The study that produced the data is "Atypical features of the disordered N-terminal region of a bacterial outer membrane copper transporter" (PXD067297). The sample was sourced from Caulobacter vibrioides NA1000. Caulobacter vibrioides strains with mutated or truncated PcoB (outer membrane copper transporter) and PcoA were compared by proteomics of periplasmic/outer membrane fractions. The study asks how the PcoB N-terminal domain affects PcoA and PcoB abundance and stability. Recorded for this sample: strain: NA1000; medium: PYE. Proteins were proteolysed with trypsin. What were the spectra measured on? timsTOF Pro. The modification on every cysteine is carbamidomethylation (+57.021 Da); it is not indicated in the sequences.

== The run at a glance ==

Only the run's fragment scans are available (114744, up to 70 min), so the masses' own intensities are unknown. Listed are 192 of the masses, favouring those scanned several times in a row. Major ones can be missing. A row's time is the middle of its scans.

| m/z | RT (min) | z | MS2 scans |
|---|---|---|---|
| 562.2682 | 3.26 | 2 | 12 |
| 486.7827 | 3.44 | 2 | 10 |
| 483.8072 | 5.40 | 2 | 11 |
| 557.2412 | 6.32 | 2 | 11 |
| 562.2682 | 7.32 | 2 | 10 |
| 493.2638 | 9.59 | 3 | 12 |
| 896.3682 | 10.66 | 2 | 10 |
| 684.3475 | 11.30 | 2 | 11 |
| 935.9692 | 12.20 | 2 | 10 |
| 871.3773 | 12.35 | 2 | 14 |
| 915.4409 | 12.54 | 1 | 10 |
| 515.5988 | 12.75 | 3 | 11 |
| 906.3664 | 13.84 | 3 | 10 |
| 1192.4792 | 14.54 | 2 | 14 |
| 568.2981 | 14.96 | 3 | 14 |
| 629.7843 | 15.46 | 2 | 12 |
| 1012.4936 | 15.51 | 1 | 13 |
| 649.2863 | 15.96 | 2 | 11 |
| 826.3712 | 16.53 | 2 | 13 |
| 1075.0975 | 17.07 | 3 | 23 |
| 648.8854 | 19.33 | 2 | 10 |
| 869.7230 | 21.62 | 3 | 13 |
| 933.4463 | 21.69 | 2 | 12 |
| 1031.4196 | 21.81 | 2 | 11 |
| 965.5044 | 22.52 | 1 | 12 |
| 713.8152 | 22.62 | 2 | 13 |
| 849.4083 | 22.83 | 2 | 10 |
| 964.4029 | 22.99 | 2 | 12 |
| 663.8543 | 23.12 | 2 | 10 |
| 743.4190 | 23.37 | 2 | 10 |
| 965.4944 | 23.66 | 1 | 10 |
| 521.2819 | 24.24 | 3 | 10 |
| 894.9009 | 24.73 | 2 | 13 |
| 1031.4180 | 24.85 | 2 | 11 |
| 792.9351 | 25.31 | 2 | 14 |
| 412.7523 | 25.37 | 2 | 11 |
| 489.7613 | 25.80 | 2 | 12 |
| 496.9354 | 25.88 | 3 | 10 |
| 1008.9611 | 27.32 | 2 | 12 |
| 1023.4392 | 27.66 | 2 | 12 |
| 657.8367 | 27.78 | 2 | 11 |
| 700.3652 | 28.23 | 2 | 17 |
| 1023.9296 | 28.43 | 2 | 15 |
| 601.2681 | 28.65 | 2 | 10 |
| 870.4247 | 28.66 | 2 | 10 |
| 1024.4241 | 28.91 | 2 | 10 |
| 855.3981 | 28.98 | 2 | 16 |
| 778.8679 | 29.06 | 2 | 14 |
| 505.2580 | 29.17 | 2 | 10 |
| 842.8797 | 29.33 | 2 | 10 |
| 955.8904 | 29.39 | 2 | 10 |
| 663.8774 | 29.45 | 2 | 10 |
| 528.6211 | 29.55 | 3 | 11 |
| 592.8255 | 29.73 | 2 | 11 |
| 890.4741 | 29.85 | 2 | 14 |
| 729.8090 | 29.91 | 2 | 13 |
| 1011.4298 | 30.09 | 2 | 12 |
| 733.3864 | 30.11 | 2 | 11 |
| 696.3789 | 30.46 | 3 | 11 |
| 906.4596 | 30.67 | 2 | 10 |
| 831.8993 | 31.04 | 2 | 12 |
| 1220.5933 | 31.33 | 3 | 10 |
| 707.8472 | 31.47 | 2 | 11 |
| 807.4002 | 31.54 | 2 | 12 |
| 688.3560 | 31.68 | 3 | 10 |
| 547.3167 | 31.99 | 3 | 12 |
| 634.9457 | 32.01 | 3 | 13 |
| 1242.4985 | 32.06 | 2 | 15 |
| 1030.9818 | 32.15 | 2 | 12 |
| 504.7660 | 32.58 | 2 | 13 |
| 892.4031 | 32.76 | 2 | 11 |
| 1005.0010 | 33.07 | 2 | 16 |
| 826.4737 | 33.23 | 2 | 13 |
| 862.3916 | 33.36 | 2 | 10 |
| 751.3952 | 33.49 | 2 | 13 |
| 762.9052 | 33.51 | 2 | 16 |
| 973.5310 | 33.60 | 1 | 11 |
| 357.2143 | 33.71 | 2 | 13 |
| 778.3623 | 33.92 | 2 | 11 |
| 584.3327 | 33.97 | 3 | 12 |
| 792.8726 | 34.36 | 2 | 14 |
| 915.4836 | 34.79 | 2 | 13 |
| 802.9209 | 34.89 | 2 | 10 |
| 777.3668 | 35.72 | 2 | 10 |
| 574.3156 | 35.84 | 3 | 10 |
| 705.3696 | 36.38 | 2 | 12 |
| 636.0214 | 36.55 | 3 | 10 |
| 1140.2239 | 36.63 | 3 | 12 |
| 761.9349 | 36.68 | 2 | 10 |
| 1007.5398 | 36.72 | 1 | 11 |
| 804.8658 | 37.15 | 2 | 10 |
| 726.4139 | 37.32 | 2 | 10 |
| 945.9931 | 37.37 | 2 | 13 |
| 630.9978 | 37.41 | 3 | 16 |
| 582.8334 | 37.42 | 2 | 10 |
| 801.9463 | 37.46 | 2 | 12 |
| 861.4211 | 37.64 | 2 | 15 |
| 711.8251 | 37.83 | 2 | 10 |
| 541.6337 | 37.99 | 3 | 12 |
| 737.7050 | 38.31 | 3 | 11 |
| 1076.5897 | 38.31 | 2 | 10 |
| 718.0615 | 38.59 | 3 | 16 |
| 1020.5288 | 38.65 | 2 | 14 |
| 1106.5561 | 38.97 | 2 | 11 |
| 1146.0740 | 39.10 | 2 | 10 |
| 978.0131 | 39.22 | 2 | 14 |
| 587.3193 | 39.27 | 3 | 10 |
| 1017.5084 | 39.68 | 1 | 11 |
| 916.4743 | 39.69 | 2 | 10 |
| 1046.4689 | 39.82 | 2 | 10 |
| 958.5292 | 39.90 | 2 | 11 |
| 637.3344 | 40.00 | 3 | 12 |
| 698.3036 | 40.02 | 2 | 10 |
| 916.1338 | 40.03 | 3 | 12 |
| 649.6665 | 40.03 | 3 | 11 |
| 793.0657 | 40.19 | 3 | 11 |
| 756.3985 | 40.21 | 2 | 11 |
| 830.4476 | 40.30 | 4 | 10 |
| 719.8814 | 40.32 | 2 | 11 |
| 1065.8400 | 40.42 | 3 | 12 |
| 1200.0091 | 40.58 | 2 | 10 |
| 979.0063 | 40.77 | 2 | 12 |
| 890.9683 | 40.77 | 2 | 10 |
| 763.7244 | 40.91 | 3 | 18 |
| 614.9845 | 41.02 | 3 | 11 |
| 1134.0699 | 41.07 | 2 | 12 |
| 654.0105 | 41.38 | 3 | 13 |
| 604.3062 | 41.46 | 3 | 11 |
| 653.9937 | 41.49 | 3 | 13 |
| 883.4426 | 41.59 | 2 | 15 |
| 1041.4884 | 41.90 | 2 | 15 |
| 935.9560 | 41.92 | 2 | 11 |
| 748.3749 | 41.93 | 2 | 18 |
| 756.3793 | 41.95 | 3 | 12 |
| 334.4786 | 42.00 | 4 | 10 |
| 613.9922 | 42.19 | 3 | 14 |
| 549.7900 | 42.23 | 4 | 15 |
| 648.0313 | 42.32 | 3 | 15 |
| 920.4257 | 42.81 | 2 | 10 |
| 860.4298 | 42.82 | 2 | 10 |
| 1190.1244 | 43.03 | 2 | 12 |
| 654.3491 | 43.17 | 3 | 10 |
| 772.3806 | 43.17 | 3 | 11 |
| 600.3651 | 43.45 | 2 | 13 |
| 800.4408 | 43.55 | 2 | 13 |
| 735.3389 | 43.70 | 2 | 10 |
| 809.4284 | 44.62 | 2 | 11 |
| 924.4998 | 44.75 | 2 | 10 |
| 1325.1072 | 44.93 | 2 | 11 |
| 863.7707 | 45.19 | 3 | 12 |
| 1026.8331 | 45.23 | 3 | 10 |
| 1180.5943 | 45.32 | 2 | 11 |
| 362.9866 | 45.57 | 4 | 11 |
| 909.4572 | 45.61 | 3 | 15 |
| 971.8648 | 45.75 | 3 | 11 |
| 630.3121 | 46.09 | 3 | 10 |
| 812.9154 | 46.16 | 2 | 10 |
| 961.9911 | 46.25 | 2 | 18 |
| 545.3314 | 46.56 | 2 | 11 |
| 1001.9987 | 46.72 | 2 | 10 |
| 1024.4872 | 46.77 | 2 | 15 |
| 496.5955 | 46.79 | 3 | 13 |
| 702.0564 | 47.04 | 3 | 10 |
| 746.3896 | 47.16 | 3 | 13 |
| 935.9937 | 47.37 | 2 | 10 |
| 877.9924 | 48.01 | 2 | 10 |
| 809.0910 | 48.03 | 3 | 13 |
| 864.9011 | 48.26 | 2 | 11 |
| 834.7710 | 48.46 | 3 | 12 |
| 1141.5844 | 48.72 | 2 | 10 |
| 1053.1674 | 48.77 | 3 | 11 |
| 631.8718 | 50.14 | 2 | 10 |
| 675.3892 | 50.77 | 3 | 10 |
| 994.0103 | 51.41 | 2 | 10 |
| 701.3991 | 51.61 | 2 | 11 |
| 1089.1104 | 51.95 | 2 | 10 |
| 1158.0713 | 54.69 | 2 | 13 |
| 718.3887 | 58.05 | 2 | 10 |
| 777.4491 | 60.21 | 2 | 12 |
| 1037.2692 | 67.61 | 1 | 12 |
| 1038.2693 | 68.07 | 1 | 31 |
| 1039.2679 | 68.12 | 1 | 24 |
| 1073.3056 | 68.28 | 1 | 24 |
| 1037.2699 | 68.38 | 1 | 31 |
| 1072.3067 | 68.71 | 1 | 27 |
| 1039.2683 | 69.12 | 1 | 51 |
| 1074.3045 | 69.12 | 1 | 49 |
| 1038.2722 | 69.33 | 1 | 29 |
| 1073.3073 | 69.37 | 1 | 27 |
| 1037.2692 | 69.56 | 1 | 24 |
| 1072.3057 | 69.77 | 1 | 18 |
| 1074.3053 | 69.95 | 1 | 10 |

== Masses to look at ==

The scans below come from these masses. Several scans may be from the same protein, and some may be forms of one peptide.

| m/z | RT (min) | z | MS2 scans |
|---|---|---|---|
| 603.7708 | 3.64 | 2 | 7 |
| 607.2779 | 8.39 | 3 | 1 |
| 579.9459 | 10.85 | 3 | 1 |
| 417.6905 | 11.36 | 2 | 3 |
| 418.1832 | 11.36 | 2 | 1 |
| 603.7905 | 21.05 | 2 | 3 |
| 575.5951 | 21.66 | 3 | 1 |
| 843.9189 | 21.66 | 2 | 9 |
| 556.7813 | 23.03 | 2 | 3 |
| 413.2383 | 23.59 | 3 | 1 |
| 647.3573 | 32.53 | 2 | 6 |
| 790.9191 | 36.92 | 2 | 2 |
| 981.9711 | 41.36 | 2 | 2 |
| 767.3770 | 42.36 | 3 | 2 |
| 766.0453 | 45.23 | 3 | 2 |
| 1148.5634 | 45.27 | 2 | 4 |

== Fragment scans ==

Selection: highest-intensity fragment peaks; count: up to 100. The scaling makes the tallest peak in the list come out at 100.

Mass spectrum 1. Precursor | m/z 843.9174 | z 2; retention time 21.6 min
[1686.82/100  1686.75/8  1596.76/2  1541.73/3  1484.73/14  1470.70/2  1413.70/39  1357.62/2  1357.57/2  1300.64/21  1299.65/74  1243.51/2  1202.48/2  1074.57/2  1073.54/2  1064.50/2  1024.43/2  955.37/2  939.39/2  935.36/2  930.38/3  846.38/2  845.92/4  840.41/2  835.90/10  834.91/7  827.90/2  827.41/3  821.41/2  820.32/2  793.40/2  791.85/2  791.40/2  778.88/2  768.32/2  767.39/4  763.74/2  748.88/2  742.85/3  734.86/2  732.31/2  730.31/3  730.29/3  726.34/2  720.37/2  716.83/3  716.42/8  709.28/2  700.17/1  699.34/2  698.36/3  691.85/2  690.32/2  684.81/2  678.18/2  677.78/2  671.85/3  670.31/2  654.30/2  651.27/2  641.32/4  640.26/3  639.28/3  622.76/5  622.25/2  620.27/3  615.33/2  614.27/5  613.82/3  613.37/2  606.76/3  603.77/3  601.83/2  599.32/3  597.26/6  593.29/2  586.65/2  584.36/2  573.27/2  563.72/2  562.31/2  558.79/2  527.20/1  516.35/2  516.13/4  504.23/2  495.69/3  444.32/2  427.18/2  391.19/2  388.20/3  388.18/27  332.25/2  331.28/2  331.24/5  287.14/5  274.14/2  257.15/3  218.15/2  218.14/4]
Peak assignments: 218.15: y2 | 331.24: y3 | 444.32: y4 | 716.42: y7 | 1073.54: y10 | 1299.65: y12 | 1413.70: y13 | 1484.73: y14 | 793.40: y15 2+ | 274.14: b3 | 388.18: b4 | 614.27: b6 | 1243.51: b12 | 593.29: y11-NH3 2+ | 641.32: y12-H2O 2+ | 698.36: y13-H2O 2+ | 597.26: b6-NH3 | 834.91: precursor-H2O 2+ | 1686.82: precursor | 287.14: internal TAN
Suggested sequence: TTANPEDNQSNAILAK
Match confidence: 99%

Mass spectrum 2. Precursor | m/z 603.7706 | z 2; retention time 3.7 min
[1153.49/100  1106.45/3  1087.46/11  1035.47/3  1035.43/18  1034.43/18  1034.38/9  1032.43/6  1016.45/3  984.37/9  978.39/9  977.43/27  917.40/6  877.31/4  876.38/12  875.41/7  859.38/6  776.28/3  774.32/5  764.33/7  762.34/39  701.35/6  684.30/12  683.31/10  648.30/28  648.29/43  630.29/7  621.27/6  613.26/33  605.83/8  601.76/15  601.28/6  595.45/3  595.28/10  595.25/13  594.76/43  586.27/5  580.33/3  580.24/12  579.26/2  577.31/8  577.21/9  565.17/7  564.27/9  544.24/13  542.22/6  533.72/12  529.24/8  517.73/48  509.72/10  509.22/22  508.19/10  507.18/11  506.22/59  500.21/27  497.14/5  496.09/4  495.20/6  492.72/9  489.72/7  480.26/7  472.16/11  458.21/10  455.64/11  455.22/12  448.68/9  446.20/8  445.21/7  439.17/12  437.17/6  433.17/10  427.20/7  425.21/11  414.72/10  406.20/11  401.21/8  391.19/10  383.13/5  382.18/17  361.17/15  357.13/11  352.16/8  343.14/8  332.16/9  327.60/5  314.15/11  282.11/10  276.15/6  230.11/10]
Peak assignments: 391.19: y3 | 506.22: y4 | 648.30: y6 | 762.34: y7 | 876.38: y8 | 977.43: y9 | 517.73: y10 2+ | 230.11: b3 | 445.21: b5 | 630.29: b7 | 917.40: b10 | 1032.43: b11 | 1016.45: y10-H2O | 509.22: y10-NH3 2+ | 544.24: y11-H2O 2+ | 427.20: b5-H2O | 542.22: b6-NH3 | 613.26: b7-NH3 | 683.31: b8-H2O | 684.30: b8-NH3 | 594.76: precursor-H2O 2+ | 595.25: precursor-NH3 2+
Suggested sequence: TAGTNNAAN[Deamidated]TDR
Match confidence: 98%

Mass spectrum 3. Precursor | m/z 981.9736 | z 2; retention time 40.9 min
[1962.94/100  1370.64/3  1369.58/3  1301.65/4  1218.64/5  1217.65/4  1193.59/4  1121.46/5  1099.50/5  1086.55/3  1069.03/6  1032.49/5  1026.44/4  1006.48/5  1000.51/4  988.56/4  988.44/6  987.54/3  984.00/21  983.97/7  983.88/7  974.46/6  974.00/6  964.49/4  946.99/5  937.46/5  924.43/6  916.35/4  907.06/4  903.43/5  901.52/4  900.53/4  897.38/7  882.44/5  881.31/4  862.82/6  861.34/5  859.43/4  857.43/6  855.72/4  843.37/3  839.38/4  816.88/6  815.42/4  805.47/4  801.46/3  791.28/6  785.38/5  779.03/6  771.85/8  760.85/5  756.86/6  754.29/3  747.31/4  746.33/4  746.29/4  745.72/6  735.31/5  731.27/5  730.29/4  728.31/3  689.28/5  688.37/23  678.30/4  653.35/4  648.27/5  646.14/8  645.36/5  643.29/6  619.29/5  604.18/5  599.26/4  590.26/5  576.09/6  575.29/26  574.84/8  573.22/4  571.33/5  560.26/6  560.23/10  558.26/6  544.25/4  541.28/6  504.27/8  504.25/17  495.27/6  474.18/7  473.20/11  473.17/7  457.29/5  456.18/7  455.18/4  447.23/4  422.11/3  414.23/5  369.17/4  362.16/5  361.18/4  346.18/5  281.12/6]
Peak assignments: 447.23: y4 | 504.25: y5 | 575.29: y6 | 688.37: y7 | 801.46: y8 | 900.53: y9 | 987.54: y10 | 1217.65: y12 | 473.20: b5 | 560.23: b6 | 558.26: y6-NH3 | 937.46: y18-H2O 2+ | 455.18: b5-H2O | 1370.64: b13-H2O | 1962.94: precursor
Suggested sequence: ASADQSWTESVLLAGQSGR
Match confidence: 99%

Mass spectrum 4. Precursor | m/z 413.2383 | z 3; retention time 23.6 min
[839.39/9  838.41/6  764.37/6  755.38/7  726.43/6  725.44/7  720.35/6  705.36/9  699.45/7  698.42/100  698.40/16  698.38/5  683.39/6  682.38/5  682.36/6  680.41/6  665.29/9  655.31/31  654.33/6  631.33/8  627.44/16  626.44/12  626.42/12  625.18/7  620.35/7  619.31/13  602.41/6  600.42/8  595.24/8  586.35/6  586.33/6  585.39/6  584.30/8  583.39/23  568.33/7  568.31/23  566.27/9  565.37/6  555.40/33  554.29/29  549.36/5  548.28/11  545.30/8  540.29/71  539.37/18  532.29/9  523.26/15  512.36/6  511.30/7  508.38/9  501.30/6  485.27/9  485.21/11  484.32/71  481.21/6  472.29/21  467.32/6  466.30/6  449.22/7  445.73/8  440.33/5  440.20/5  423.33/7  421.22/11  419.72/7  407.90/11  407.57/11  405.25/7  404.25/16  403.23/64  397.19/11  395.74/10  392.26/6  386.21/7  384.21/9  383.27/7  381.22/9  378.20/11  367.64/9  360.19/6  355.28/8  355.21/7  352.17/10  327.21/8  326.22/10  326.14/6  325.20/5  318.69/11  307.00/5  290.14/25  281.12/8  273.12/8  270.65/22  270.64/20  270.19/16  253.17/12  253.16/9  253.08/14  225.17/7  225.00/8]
Peak assignments: 290.14: y2 | 403.23: y3 | 540.29: y4 | 270.65: y4 2+ | 655.31: y5 | 270.19: b2 | 383.27: b3 | 484.32: b4 | 583.39: b5 | 698.42: b6 | 273.12: y2-NH3 | 523.26: y4-NH3 | 838.41: y7-NH3 | 554.29: y9-NH3 2+ | 565.37: b5-H2O | 680.41: b6-H2O | 355.28: a3 | 555.40: a5 | 407.57: precursor-NH3 3+ | 407.90: precursor-NH3 3+ iso1
Suggested sequence: IRLTVDHLDR
Match confidence: 99%

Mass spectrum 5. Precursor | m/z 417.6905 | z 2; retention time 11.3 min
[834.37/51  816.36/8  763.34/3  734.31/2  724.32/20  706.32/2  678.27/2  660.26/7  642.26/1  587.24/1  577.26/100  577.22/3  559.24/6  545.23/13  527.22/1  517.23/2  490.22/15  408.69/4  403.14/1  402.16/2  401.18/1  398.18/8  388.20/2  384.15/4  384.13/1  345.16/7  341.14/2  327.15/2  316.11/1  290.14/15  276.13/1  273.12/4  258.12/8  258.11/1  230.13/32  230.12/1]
Peak assignments: none made
Suggested sequence: no peptide assigned

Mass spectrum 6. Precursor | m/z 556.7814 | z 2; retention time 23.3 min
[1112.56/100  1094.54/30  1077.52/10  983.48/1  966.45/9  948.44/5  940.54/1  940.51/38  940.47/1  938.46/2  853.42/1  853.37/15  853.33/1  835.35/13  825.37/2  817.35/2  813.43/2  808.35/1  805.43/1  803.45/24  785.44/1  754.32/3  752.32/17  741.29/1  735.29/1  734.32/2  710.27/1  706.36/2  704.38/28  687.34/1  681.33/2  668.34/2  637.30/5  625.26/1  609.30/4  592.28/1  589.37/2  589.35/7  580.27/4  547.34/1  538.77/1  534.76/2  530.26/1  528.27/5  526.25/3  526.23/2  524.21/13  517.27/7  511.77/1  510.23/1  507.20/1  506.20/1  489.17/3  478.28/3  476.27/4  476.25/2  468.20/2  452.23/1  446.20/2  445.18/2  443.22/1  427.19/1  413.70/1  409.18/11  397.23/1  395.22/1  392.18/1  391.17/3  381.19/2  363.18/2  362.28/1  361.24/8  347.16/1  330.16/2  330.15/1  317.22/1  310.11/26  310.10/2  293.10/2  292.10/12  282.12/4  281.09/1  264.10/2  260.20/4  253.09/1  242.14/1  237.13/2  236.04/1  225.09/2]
Peak assignments: 260.20: y2 | 361.24: y3 | 476.27: y4 | 589.35: y5 | 704.38: y6 | 803.45: y7 | 940.51: y8 | 528.27: y9 2+ | 310.11: b3 | 409.18: b4 | 524.21: b5 | 637.30: b6 | 752.32: b7 | 853.37: b8 | 427.19: b8 2+ | 966.45: b9 | 785.44: y7-H2O | 292.10: b3-H2O | 506.20: b5-H2O | 734.32: b7-H2O | 835.35: b8-H2O | 948.44: b9-H2O | 282.12: a3 | 381.19: a4 | 609.30: a6 | 938.46: a9 | 1112.56: precursor | 237.13: internal HV | 253.09: internal DH | 330.16: internal LDT
Suggested sequence: GDHVDLDTLK
Match confidence: 99%

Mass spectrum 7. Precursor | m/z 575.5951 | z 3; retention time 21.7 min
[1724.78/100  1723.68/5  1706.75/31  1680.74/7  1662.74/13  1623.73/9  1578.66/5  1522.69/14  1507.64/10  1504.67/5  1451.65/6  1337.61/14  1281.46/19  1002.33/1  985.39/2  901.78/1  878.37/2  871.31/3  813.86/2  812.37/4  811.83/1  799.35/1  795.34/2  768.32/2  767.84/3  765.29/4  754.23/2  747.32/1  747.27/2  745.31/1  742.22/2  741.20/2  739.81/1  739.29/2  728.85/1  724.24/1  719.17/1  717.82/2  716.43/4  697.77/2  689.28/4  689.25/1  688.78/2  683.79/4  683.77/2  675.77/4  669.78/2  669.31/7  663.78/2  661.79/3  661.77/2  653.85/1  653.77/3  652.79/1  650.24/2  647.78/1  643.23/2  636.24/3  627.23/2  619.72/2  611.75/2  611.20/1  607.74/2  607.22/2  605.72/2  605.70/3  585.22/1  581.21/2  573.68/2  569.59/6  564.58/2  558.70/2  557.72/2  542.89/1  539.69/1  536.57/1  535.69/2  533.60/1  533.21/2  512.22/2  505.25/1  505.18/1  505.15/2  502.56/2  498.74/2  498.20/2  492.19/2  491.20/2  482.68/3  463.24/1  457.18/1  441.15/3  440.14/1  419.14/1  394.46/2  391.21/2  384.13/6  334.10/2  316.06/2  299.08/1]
Compared with scan 1, this peptide measures about 37.94 Da heavier. Recurring here: that scan's y7. Shifted by that mass, divided by the ion's charge: that scan's b12 to 1281.46, y12 to 1337.61, y13 to 1451.65, y14 to 1522.69, y15 2+ to 812.37.
Peak assignments: 716.43: y7 | 1337.61: y12 | 669.31: y12 2+ | 1451.65: y13 | 1522.69: y14 | 1623.73: y15 | 812.37: y15 2+ | 1281.46: b12 | 1507.64: b14 | 1578.66: b15 | 717.82: y13-NH3 2+ | 1504.67: y14-H2O | 569.59: precursor-H2O 3+ | 1724.78: precursor
Suggested sequence: TTANPEDNQSNAILAK with a calcium ion in place of two protons (+37.947 Da); the site is not settled
Match confidence: 90%

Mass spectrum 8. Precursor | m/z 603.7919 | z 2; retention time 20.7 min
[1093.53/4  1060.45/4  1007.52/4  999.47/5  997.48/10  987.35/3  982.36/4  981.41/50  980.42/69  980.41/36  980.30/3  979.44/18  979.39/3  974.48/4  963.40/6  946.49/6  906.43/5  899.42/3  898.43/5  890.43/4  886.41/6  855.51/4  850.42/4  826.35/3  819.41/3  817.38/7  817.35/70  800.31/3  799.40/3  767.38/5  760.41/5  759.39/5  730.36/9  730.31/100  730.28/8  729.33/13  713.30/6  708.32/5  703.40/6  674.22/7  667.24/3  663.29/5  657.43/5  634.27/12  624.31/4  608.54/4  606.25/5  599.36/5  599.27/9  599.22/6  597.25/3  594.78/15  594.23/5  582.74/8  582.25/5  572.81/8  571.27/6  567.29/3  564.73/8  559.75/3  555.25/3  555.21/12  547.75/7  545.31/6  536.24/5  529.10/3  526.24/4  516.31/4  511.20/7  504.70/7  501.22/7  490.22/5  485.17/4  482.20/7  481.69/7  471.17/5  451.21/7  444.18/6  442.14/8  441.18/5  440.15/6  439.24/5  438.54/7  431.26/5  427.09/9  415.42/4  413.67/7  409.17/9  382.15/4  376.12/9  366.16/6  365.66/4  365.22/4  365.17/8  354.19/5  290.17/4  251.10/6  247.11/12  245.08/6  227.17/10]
Peak assignments: none made
Suggested sequence: no peptide assigned

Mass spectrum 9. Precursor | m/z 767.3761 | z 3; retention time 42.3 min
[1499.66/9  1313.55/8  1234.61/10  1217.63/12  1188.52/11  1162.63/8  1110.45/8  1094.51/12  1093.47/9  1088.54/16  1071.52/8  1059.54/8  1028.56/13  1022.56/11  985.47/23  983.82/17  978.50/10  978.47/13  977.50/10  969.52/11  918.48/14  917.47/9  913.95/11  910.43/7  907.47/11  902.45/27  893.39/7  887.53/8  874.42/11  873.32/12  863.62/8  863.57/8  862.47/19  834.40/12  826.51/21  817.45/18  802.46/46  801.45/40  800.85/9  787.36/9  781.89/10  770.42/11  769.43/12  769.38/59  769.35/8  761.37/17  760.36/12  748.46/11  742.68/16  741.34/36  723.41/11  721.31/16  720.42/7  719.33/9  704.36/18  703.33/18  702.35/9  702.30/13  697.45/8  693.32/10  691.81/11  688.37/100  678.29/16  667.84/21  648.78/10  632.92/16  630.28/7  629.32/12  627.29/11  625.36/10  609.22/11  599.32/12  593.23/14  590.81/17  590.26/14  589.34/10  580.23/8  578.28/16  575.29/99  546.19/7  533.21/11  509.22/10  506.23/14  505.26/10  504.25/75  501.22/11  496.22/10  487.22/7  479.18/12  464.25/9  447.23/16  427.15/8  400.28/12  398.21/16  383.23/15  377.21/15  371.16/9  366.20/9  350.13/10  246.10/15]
Peak assignments: 447.23: y4 | 504.25: y5 | 575.29: y6 | 688.37: y7 | 801.45: y8 | 1217.63: y12 | 704.36: y13 2+ | 678.29: b7 | 893.39: b9 | 1313.55: b12 | 1499.66: b14 | 487.22: y5-NH3 | 969.52: y10-H2O | 761.37: precursor-H2O 3+
Suggested sequence: IGYASADQSW[Trp->Kynurenin]TESVLLAGQSGR
Match confidence: 40%

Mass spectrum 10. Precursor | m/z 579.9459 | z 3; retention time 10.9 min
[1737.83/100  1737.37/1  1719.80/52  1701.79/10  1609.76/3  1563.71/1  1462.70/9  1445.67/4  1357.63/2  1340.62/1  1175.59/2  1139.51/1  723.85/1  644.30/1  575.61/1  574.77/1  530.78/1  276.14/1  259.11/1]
Peak assignments: 530.78: y9 2+ | 1175.59: y10 | 1462.70: y13 | 1609.76: y14 | 276.14: b2 | 1563.71: b14 | 644.30: y11-NH3 2+ | 259.11: b2-NH3 | 1737.83: precursor
Suggested sequence: QFSAEDRNTAADRTR
Match confidence: 90%

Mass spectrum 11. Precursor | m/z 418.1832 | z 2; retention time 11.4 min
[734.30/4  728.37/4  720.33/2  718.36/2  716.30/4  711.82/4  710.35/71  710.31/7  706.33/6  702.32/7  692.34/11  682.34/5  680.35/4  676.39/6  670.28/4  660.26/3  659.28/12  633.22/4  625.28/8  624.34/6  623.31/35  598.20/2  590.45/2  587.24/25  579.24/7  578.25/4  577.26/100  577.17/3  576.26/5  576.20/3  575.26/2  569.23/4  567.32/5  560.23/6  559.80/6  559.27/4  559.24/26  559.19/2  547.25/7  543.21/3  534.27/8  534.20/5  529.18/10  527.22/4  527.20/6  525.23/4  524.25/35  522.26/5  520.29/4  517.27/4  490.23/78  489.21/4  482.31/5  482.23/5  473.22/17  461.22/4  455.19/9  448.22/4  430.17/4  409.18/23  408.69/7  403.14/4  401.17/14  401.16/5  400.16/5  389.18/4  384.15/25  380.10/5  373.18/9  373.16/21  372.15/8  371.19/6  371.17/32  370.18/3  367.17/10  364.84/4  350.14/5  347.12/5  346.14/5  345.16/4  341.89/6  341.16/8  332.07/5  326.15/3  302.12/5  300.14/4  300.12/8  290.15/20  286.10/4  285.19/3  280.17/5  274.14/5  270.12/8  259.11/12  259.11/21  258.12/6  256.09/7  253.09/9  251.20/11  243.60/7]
Peak assignments: 290.15: y2 | 490.23: y4 | 577.26: y5 | 259.11: b2 | 346.14: b3 | 401.17: y3-H2O | 559.24: y5-H2O | 560.23: y5-NH3 | 706.33: y6-H2O | 529.18: b5-NH3 | 409.18: precursor-H2O 2+
Suggested sequence: [Gln->pyro-Glu]-QFSAEDR
Match confidence: 80%

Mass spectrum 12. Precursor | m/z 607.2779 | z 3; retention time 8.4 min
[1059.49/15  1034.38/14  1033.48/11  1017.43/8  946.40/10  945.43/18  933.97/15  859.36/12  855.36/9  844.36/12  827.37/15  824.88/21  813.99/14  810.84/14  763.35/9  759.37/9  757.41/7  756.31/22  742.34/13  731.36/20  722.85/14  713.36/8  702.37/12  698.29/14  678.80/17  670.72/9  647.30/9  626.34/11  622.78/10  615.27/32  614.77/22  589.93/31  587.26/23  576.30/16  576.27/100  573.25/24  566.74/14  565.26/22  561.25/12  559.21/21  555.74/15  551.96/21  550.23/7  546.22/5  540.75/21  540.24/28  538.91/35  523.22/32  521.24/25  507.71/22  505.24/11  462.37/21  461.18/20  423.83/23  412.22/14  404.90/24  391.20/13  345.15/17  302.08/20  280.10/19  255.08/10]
Peak assignments: 505.24: y4 | 576.27: y5 | 647.30: y6 | 1033.48: y10 | 731.36: y14 2+ | 615.27: b6 | 844.36: b9 | 945.43: b10 | 587.26: b12 2+ | 622.78: b13 2+ | 722.85: y14-NH3 2+
Suggested sequence: DGEGQKTAGTNNAANTDR
Match confidence: 90%

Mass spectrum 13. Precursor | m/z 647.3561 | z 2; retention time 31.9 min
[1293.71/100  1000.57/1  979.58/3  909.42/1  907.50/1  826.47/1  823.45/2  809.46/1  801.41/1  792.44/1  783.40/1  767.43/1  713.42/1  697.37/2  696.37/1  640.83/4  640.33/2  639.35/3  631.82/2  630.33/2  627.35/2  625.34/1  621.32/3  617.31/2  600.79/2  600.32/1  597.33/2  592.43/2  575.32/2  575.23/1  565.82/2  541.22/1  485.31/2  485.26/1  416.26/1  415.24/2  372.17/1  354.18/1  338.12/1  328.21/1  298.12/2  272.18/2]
Peak assignments: 696.37: y5 | 809.46: y6 | 979.58: y8 | 372.17: b3 | 485.26: b4 | 415.24: y3-NH3 | 792.44: y6-NH3 | 298.12: b2-NH3 | 1293.71: precursor
Suggested sequence: WQGLLTYTRR
Match confidence: 90%

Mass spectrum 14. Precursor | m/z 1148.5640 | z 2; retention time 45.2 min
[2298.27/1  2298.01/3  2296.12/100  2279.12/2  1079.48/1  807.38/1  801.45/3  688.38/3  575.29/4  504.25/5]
Compared with scan 3, the neutral mass is about 333.18 Da heavier. Shared peaks include scan 3's y5, y6, y7 and y8.
Peak assignments: 504.25: y5 | 575.29: y6 | 688.38: y7 | 801.45: y8 | 1079.48: b10 | 2296.12: precursor
Suggested sequence: IGYASADQSWTESVLLAGQSGR
Match confidence: 60%

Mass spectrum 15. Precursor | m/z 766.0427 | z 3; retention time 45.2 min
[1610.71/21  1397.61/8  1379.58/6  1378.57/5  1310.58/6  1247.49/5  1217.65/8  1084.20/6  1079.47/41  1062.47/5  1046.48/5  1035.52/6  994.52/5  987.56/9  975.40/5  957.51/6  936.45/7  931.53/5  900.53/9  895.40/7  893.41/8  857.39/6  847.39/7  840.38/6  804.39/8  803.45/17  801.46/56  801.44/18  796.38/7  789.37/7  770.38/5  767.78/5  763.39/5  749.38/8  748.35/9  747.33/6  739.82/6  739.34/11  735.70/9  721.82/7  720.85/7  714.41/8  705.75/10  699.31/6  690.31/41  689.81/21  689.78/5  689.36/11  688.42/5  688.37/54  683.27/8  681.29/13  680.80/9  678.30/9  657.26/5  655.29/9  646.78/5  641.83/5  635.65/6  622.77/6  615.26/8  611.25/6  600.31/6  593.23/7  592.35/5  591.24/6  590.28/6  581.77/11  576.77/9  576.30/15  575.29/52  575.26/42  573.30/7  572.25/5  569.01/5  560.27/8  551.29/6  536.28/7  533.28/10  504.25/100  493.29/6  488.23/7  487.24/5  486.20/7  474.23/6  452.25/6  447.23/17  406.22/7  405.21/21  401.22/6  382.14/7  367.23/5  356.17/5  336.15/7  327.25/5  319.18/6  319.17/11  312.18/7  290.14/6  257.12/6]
Relative to scan 3, this peptide measures about 333.17 Da heavier. Shared peaks include that scan's y4, y5, y6, y7, y8, y9, y10 and y12. Moved by the same mass: scan 3's b6 to 893.41 (b9 here).
Peak assignments: 319.17: y3 | 447.23: y4 | 504.25: y5 | 575.29: y6 | 688.37: y7 | 801.46: y8 | 900.53: y9 | 987.56: y10 | 1217.65: y12 | 405.21: b4 | 678.30: b7 | 893.41: b9 | 1079.47: b10 | 474.23: b5-H2O | 1062.47: b10-NH3 | 1378.57: b13-H2O | 1379.58: b13-NH3 | 257.12: internal AGQ
Suggested sequence: IGYASADQSWTESVLLAGQSGR
Match confidence: 99%

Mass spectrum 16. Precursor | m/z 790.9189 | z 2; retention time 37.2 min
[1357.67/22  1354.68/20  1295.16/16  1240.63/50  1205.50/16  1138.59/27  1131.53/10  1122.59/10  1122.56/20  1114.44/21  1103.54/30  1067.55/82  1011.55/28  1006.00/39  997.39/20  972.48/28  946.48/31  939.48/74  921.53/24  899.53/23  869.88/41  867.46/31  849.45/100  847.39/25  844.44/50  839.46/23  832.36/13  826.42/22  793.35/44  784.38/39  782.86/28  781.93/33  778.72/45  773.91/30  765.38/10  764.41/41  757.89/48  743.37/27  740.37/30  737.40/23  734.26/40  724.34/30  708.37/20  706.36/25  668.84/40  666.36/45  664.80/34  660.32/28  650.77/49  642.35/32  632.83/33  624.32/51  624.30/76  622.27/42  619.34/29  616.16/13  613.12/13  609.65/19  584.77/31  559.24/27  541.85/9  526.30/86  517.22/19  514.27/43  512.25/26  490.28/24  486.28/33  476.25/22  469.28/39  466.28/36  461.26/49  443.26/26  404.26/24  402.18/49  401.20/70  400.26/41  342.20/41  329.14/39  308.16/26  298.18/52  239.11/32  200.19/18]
Peak assignments: 624.32: y4 | 737.40: y5 | 939.48: y7 | 1067.55: y8 | 1138.59: y9 | 1354.68: y11 | 342.20: b3 | 443.26: b4 | 642.35: b6 | 844.44: b8 | 668.84: y11-H2O 2+ | 826.42: b8-H2O | 781.93: precursor-H2O 2+
Suggested sequence: LIDTAQTTLYWQK
Match confidence: 99%

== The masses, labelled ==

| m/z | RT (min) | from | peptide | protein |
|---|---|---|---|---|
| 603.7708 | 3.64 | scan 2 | TAGTNNAAN[Deamidated]TDR | hutA |
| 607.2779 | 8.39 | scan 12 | DGEGQKTAGTNNAANTDR | hutA |
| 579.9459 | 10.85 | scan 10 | QFSAEDRNTAADRTR | hutA |
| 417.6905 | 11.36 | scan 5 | not assigned | - |
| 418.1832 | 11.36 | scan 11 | [Gln->pyro-Glu]-QFSAEDR (uncertain) | hutA, if the peptide is right |
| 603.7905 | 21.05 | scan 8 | not assigned | - |
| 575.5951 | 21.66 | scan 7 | TTANPEDNQSNAILAK with a calcium ion in place of two protons (+37.947 Da); the site is not settled | hutA |
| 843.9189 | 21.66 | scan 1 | TTANPEDNQSNAILAK | hutA |
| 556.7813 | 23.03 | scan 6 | GDHVDLDTLK | hutA |
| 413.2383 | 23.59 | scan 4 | IRLTVDHLDR | hutA |
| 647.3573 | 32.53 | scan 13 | WQGLLTYTRR | hutA |
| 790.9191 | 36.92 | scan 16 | LIDTAQTTLYWQK | hutA |
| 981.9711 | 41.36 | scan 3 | ASADQSWTESVLLAGQSGR | hutA |
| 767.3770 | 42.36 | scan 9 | IGYASADQSW[Trp->Kynurenin]TESVLLAGQSGR (only a guess) | hutA, if the peptide is right |
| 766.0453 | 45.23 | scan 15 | IGYASADQSWTESVLLAGQSGR | hutA |
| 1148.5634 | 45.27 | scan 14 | IGYASADQSWTESVLLAGQSGR (uncertain) | hutA, if the peptide is right |

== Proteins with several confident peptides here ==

- Scans 1, 2, 3, 4, 6, 7, 10, 12, 13, 15 and 16: 10 peptides of TonB-dependent outer membrane channel HutA (hutA, A0A0H3CA06). These scans cover residues 140-149, 194-259, 270-279, 325-337 and 342-356 of its 733 residues. Scans 9, 11 and 14 may belong here too.